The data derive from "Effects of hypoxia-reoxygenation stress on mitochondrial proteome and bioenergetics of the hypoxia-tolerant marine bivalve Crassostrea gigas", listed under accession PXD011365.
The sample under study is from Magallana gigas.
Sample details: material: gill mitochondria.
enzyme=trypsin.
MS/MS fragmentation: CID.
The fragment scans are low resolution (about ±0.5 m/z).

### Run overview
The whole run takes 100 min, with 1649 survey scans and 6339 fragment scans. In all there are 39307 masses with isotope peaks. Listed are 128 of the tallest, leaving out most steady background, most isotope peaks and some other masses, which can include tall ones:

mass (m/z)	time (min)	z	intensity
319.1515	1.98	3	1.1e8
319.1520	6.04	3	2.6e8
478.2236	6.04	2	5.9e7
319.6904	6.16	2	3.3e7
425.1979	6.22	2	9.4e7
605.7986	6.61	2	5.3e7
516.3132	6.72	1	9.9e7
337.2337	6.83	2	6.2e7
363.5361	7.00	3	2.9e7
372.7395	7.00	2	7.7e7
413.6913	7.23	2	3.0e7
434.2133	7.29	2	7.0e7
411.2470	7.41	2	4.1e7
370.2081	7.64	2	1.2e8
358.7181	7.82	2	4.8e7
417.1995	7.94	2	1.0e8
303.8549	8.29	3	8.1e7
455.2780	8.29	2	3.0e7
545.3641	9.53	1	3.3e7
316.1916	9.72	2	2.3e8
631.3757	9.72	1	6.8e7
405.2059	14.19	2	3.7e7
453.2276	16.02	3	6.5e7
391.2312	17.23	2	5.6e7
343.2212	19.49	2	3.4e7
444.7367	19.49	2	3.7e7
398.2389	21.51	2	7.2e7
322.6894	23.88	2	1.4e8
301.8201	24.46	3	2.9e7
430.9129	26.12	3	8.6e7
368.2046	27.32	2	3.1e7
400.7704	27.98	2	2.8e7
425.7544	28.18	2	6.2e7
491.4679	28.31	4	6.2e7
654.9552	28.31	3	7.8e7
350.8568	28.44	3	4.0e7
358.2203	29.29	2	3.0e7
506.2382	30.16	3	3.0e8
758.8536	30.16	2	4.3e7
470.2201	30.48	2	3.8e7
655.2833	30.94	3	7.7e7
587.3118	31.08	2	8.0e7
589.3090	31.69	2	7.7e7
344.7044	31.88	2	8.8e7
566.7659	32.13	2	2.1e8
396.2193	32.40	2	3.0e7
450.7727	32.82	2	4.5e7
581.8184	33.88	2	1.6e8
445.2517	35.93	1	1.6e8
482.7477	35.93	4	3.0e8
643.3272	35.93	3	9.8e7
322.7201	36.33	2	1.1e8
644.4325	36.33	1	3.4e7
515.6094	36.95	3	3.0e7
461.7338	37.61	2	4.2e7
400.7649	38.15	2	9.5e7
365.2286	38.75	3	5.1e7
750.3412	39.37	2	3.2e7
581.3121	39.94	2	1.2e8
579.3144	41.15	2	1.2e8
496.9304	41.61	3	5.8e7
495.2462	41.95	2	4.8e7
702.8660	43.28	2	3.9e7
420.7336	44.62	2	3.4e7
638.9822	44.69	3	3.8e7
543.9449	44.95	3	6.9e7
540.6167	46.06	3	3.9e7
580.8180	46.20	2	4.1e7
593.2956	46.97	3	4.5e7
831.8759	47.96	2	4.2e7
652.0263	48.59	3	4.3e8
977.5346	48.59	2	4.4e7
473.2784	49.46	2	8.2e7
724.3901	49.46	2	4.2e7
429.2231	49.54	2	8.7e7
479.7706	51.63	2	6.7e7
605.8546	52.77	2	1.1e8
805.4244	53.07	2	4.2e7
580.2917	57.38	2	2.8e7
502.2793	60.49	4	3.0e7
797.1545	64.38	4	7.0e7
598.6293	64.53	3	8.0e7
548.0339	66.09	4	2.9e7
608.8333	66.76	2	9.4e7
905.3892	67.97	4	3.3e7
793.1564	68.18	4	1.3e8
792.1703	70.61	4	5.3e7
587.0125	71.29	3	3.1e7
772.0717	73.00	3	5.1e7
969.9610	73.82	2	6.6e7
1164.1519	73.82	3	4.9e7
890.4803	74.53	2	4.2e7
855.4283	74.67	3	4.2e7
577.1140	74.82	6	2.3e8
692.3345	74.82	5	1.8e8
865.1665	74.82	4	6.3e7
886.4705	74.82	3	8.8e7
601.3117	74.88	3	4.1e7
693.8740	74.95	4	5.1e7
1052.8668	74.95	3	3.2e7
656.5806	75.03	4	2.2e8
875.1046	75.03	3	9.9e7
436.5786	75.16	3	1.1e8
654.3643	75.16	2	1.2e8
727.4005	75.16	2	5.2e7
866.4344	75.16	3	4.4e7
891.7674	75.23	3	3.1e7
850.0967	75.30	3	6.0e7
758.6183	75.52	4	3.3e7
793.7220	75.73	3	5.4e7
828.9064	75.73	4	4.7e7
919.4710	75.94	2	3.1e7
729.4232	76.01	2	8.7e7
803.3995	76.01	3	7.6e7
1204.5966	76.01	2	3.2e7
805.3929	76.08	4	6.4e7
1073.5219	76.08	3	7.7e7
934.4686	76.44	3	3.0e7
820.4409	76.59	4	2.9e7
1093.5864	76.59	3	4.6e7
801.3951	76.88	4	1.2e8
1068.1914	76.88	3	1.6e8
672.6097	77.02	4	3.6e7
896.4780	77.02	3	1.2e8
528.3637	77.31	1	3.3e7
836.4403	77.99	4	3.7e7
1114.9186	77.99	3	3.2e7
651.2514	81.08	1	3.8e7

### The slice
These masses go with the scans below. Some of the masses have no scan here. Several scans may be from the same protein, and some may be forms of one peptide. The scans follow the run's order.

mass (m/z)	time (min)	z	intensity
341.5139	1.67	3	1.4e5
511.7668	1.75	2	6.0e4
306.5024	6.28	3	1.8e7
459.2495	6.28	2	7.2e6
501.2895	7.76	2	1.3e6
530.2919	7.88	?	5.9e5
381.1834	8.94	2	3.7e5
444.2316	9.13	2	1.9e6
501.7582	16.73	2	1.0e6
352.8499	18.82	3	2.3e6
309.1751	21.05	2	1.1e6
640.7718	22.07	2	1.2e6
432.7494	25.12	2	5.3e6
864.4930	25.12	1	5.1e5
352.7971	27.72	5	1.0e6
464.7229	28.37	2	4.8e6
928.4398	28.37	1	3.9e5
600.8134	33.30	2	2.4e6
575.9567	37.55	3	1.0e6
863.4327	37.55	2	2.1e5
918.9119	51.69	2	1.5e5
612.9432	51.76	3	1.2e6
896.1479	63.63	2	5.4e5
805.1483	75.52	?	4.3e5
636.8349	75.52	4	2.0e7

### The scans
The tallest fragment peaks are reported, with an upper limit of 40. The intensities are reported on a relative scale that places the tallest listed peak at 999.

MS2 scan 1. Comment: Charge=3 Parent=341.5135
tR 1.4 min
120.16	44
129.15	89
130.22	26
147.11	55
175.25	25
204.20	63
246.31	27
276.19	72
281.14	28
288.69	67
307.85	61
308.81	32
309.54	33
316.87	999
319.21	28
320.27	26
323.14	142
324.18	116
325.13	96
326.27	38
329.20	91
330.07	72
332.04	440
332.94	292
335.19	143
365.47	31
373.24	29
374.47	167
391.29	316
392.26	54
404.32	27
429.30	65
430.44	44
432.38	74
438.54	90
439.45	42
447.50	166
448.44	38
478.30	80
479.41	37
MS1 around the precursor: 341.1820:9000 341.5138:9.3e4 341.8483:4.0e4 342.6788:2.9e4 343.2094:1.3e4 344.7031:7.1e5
Assignments:
mz,ion
147.11,y1
332.04,y3
316.87,y6(2+)
374.47,y7(2+)
276.19,b2
391.29,b3
129.15,y1-18
373.24,b3-18
438.54,y8(2+) or b8(2+)
392.26,b3 iso1
Top hit: FKDGKDGQK (99%)
Source protein: Short-chain collagen C4 (A0A8W8IGW0, Magallana gigas)

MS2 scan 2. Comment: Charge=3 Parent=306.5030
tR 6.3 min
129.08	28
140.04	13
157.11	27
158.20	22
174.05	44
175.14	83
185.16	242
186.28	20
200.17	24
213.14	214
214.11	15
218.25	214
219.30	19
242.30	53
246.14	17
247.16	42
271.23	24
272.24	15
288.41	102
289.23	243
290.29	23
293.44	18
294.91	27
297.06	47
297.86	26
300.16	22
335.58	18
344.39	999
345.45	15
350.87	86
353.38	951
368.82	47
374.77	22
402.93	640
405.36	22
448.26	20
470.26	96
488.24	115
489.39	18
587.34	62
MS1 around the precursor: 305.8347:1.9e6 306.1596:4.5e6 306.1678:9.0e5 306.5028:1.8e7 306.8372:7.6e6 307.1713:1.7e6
Assignments:
mz,ion
218.25,y2
288.41,y5(2+)
353.38,y6(2+)
402.93,y7(2+)
213.14,b2
470.26,b4
350.87,b6(2+)
129.08,y1-18
200.17,y2-18
344.39,y6-18(2+)
185.16,a2
Top hit: LVEKDDAK (99%)
Source protein: F-ATPase gamma subunit (A0A8W8LM86, Magallana gigas)

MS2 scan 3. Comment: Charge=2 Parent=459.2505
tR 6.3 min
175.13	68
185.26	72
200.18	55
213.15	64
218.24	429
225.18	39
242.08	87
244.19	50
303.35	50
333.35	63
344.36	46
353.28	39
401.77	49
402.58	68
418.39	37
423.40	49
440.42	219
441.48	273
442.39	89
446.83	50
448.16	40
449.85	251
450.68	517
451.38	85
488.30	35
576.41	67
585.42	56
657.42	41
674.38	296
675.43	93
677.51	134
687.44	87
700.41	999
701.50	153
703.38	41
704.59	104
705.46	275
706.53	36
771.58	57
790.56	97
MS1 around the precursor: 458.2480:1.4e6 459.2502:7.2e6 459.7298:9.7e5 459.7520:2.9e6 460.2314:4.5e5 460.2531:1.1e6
Same neutral mass as scan 2, at another charge and at about the same time. Recurring here: that scan's b2, y2 and y6(2+).
Assignments:
mz,ion
218.24,y2
333.35,y3
576.41,y5
705.46,y6
353.28,y6(2+)
213.15,b2
585.42,b5
700.41,b6
771.58,b7
200.18,y2-18
687.44,y6-18
185.26,a2
450.68,p-18(2+)
701.50,b6 iso1
706.53,y6 iso1
Top hit: LVEKDDAK (99%)
Source protein: F-ATPase gamma subunit (A0A8W8LM86, Magallana gigas)

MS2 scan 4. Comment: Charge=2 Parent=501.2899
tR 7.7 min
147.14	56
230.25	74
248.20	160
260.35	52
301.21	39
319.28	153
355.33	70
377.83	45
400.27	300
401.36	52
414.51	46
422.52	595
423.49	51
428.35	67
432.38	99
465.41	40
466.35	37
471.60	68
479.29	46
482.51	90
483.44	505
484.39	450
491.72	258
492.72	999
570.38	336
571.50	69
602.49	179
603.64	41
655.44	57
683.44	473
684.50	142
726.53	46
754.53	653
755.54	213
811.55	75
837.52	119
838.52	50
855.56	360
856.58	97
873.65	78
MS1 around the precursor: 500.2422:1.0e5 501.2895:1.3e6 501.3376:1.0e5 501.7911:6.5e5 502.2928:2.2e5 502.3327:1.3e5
Assignments:
mz,ion
147.14,y1
248.20,y2
319.28,y3
432.38,y4
602.49,y6
400.27,b3
570.38,b5
683.44,b6
754.53,b7
377.83,b7(2+)
855.56,b8
428.35,b8(2+)
230.25,y2-18
301.21,y3-18
837.52,b8-18
655.44,a6
726.53,a7
492.72,p-18(2+)
401.36,b3 iso1
571.50,b5 iso1
603.64,y6 iso1
684.50,b6 iso1
755.54,b7 iso1
856.58,b8 iso1
Top hit: RQDAVIATK (99%)
Source protein: NADP-dependent oxidoreductase domain-containing protein (CGI_10014226, K1QZX9, Magallana gigas)

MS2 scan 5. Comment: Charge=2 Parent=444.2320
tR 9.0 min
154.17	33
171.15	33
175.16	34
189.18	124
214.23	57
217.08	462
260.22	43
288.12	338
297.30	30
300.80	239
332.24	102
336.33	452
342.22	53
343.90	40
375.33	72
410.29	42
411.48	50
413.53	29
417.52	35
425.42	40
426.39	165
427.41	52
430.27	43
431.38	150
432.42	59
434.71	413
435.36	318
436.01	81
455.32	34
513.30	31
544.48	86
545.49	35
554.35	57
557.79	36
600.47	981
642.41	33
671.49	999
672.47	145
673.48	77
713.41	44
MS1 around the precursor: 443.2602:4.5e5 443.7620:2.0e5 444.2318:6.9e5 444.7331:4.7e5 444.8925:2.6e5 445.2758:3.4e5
Assignments:
mz,ion
175.16,y1
375.33,y3
600.47,y5
300.80,y5(2+)
671.49,y6
336.33,y6(2+)
217.08,b2
513.30,b5
713.41,b7
189.18,a2
260.22,a3
288.12,b3 or y2
435.36,p-18(2+)
672.47,y6 iso1
Top hit: SEAPQSIR (80%)
Source protein: DM10 domain-containing protein (A0A8W8MPK4, Magallana gigas), if the peptide is right

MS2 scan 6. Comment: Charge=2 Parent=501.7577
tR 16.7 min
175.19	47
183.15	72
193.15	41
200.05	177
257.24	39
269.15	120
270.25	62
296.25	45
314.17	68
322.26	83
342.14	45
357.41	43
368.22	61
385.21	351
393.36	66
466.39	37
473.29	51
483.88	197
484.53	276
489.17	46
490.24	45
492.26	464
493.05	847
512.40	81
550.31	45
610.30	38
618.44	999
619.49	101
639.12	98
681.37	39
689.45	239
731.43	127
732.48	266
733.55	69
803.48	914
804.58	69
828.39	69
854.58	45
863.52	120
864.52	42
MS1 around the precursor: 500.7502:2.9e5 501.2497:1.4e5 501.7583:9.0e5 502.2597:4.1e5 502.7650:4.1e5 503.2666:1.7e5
Assignments:
mz,ion
175.19,y1
322.26,y2
393.36,y3
618.44,y5
689.45,y6
803.48,y7
466.39,y8(2+)
200.05,b2
314.17,b3
385.21,b4
610.30,b6
681.37,b7
828.39,b8
183.15,b2-17
296.25,b3-18
368.22,b4-17
493.05,p-18(2+)
619.49,y5 iso1
804.58,y7 iso1
Top hit: AQNAPQAFR (99%)
Source protein: DM10 domain-containing protein (A0A8W8MPK4, Magallana gigas)

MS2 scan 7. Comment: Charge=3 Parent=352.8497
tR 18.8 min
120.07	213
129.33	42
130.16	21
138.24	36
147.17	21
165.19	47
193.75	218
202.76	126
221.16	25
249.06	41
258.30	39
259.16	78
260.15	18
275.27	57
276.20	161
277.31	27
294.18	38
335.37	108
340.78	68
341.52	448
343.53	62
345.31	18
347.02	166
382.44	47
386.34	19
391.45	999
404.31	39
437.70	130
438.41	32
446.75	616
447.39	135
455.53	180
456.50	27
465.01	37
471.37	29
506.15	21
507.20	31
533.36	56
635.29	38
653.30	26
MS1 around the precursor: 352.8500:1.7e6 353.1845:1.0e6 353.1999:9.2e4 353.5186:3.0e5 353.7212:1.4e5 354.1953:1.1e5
Assignments:
mz,ion
147.17,y1
275.27,y2
404.31,y3
202.76,y3(2+)
533.36,y4
340.78,y5(2+)
391.45,y6(2+)
455.53,y7(2+)
276.20,b2
653.30,b5
635.29,b5-18
347.02,p-18(3+)
120.07,imm. F
Top hit: FQTFEEKK (99%)
Source protein: 60S ribosomal protein L3 (CGI_10010529, K1Q1F4, Magallana gigas)

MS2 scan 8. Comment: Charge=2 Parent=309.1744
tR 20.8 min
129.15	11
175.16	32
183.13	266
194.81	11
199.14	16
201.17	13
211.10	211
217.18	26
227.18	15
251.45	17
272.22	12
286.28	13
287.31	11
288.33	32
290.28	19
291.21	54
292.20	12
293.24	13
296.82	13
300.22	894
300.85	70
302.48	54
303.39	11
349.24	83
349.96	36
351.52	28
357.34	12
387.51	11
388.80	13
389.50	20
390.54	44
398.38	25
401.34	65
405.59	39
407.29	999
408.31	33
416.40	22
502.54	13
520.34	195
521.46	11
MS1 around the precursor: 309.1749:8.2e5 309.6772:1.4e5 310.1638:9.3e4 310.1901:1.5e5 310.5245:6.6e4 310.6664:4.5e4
Assignments: none
Top hit: none found

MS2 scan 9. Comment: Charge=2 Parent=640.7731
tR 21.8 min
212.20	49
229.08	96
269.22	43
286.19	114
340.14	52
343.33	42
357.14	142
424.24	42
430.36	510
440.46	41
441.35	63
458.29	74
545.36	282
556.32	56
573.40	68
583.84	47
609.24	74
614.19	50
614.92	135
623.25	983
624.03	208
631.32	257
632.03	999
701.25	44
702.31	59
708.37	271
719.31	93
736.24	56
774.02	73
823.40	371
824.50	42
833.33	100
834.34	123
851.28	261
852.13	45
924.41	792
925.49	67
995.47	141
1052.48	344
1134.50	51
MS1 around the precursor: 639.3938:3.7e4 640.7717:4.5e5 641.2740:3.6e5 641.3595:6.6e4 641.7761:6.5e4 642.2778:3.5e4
Assignments:
mz,ion
430.36,y4
545.36,y5
708.37,y6
823.40,y7
924.41,y8
995.47,y9
1052.48,y10
583.84,y11(2+)
229.08,b2
286.19,b3
357.14,b4
458.29,b5
573.40,b6
736.24,b7
851.28,b8
1134.50,b11
212.20,b2-17
269.22,b3-17
340.14,b4-17
441.35,b5-17
556.32,b6-17
719.31,b7-17
833.33,b8-18
834.34,b8-17
632.03,p-18(2+)
824.50,y7 iso1
852.13,b8 iso1
925.49,y8 iso1
Top hit: NNGATDYDPADK (99%)
Source protein: 60S ribosomal protein L3 (CGI_10010529, K1Q1F4, Magallana gigas)

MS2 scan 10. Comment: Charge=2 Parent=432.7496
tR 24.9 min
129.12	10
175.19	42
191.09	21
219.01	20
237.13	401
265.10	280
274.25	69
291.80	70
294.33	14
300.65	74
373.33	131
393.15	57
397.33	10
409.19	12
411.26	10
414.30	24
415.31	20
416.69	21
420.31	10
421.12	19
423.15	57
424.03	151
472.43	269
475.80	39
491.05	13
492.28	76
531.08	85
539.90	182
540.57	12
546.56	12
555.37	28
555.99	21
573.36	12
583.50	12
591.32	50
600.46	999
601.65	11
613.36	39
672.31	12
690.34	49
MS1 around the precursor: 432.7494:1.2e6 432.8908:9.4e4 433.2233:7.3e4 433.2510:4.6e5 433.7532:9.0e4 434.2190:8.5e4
Assignments:
mz,ion
175.19,y1
274.25,y2
373.33,y3
472.43,y4
600.46,y5
300.65,y5(2+)
265.10,b2
393.15,b3
492.28,b4
591.32,b5
690.34,b6
237.13,a2
424.03,p-18(2+)
601.65,y5 iso1
Top hit: TYQVVVR (99%)
Source protein: Ig-like domain-containing protein (A0A8W8MCK3, Magallana gigas)

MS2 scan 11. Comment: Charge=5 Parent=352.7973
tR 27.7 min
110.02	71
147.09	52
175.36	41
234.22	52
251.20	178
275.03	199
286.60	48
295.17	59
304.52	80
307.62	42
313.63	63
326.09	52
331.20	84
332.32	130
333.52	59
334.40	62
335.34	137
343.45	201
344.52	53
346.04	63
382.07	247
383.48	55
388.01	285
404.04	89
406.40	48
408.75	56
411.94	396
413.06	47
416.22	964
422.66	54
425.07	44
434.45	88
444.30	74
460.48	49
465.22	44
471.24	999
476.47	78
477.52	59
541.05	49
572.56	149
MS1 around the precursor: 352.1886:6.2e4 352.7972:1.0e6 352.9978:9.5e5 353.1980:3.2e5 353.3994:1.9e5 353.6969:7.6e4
Assignments:
mz,ion
147.09,y1
331.20,y3
411.94,y7(2+)
572.56,y10(2+)
382.07,y10(3+)
434.45,b12(3+)
332.32,b3-18
471.24,y13(3+) or y8-18(2+)
110.02,imm. H
Top hit: VIHPGLPSHPQHELAK (70%)
Source protein: cystathionine gamma-lyase (A0A8W8LT11, Magallana gigas), if the peptide is right

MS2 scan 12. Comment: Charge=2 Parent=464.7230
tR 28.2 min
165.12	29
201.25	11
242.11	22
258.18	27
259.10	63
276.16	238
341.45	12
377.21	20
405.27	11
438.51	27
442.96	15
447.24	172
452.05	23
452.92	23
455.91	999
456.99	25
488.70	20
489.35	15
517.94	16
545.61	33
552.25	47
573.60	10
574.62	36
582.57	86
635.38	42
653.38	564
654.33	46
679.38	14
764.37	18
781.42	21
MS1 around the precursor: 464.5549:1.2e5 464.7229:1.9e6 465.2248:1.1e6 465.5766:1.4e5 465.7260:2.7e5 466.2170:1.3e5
Assignments:
mz,ion
405.27,y3
552.25,y4
653.38,y5
781.42,y6
377.21,b3
259.10,b2-17
276.16,b2 or y2
455.91,p-18(2+)
654.33,y5 iso1
Top hit: FQTFEEK (98%)
Source protein: 60S ribosomal protein L3 (CGI_10010529, K1Q1F4, Magallana gigas)

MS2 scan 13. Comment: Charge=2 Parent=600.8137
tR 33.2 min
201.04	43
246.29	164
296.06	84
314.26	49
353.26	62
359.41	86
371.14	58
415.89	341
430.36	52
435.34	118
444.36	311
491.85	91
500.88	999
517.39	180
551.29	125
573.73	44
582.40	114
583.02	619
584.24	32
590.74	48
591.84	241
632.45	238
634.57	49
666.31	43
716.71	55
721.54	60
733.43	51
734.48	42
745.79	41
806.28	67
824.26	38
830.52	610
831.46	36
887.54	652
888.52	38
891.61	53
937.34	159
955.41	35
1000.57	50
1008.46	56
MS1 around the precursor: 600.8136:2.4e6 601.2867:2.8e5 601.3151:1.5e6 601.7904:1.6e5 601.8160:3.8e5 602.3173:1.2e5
Assignments:
mz,ion
246.29,y2
359.41,y3
430.36,y4
517.39,y5
632.45,y6
733.43,y7
830.52,y8
415.89,y8(2+)
887.54,y9
444.36,y9(2+)
1000.57,y10
500.88,y10(2+)
201.04,b2
314.26,b3
371.14,b4
955.41,b10
435.34,y9-18(2+)
491.85,y10-18(2+)
353.26,b4-18
551.29,b6-18
666.31,b7-18
591.84,p-18(2+)
831.46,y8 iso1
888.52,y9 iso1
Top hit: EALGPTDSAIAR (99%)
Source protein: DM10 domain-containing protein (A0A8W8MPK4, Magallana gigas)

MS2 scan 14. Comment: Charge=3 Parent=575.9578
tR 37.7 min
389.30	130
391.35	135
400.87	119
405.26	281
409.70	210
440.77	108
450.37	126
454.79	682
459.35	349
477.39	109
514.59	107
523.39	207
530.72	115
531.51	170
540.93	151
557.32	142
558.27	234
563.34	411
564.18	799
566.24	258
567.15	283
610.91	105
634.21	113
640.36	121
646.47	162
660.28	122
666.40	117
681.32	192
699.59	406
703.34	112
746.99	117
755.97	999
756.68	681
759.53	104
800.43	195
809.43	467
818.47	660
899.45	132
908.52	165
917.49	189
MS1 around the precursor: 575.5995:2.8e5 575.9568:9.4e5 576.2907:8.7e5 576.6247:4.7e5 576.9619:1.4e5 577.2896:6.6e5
Assignments:
mz,ion
389.30,y3
646.47,y6
818.47,y8
409.70,y8(2+)
917.49,y9
459.35,y9(2+)
523.39,y10(2+)
759.53,y14(2+)
681.32,b6
809.43,b7
405.26,b7(2+)
908.52,b8
454.79,b8(2+)
540.93,b10(2+)
610.91,b12-18(2+)
703.34,y7 or y13(2+)
Top hit: AHIMEVQVN[Deamidated]GGTVNQK (90%)
Source protein: 60S ribosomal protein L3 (CGI_10010529, K1Q1F4, Magallana gigas)

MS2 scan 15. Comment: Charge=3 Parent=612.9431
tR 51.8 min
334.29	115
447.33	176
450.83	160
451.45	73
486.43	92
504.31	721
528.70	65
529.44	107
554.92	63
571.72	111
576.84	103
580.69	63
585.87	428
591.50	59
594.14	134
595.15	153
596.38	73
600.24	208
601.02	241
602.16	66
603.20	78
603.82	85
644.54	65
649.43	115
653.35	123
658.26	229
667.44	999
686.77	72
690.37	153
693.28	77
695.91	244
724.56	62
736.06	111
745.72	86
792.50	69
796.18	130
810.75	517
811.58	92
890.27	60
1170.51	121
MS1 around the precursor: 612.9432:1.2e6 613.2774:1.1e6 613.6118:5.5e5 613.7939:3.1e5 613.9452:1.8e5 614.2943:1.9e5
Assignments:
mz,ion
447.33,y4
504.31,y5
334.29,y6(2+)
571.72,y10(2+)
529.44,b10(2+)
1170.51,b11
585.87,b11(2+)
695.91,b13(2+)
724.56,b14(2+)
486.43,y5-18
649.43,y6-18
591.50,b6-18
576.84,b11-18(2+)
658.26,b12-18(2+)
686.77,b13-18(2+)
667.44,y6 or b12(2+)
Top hit: SGDHIVSMDDLYGGTNR (90%)
Source protein: cystathionine gamma-lyase (A0A8W8LT11, Magallana gigas)

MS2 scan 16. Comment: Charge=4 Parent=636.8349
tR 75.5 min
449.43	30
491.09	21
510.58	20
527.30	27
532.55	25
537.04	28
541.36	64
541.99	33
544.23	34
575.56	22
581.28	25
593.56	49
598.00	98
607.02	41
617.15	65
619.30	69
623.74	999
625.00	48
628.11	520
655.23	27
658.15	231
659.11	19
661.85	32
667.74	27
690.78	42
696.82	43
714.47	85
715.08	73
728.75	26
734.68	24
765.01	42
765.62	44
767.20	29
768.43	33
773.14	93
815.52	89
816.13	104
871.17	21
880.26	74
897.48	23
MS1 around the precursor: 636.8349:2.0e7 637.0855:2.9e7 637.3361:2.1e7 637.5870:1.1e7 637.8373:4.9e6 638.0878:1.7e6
Assignments:
mz,ion
658.15,y11(2+)
714.47,y12(2+)
765.01,y13(2+)
815.52,y14(2+)
773.14,y20(3+)
768.43,b7-18
Top hit: EVDNSKIETTLEILQVTAEHFK (99%)
Source protein: Ig-like domain-containing protein (A0A8W8MCK3, Magallana gigas)

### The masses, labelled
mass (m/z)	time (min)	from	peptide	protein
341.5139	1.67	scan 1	FKDGKDGQK	Short-chain collagen C4 (A0A8W8IGW0)
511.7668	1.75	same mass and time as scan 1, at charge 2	FKDGKDGQK	Short-chain collagen C4 (A0A8W8IGW0)
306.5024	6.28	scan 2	LVEKDDAK	F-ATPase gamma subunit (A0A8W8LM86)
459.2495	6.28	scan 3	LVEKDDAK	F-ATPase gamma subunit (A0A8W8LM86)
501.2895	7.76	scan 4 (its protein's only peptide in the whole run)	RQDAVIATK	NADP-dependent oxidoreductase domain-containing protein (K1QZX9) (rests on one peptide)
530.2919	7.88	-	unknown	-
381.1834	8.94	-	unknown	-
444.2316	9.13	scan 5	SEAPQSIR (uncertain)	DM10 domain-containing protein (A0A8W8MPK4), if the peptide is right
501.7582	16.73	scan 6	AQNAPQAFR	DM10 domain-containing protein (A0A8W8MPK4)
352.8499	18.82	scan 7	FQTFEEKK	60S ribosomal protein L3 (K1Q1F4)
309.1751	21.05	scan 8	unknown	-
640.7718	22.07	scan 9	NNGATDYDPADK	60S ribosomal protein L3 (K1Q1F4)
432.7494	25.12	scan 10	TYQVVVR	Ig-like domain-containing protein (A0A8W8MCK3)
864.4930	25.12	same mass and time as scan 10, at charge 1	TYQVVVR	Ig-like domain-containing protein (A0A8W8MCK3)
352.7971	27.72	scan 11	VIHPGLPSHPQHELAK (uncertain)	cystathionine gamma-lyase (A0A8W8LT11), if the peptide is right
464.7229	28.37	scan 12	FQTFEEK	60S ribosomal protein L3 (K1Q1F4)
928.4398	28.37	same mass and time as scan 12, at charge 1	FQTFEEK	60S ribosomal protein L3 (K1Q1F4)
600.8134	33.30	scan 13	EALGPTDSAIAR	DM10 domain-containing protein (A0A8W8MPK4)
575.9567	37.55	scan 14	AHIMEVQVN[Deamidated]GGTVNQK	60S ribosomal protein L3 (K1Q1F4)
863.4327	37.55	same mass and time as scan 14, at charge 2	AHIMEVQVN[Deamidated]GGTVNQK	60S ribosomal protein L3 (K1Q1F4)
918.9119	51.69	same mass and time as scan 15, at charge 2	SGDHIVSMDDLYGGTNR	cystathionine gamma-lyase (A0A8W8LT11)
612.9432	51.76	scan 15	SGDHIVSMDDLYGGTNR	cystathionine gamma-lyase (A0A8W8LT11)
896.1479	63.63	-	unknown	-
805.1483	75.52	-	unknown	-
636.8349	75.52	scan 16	EVDNSKIETTLEILQVTAEHFK	Ig-like domain-containing protein (A0A8W8MCK3)

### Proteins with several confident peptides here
- Scans 6 and 13: 2 peptides of DM10 domain-containing protein (A0A8W8MPK4, Magallana gigas). These scans cover residues 176-187 and 315-323 of its 377 residues. Scan 5 may belong here too.
- Scans 7, 9, 12 and 14: 4 peptides of 60S ribosomal protein L3 (CGI_10010529, K1Q1F4, Magallana gigas). These scans cover residues 261-276, 384-395 and 462-469 of its 484 residues.
- Scans 10 and 16: 2 peptides of Ig-like domain-containing protein (A0A8W8MCK3, Magallana gigas). These scans cover residues 251-257 and 319-340 of its 396 residues.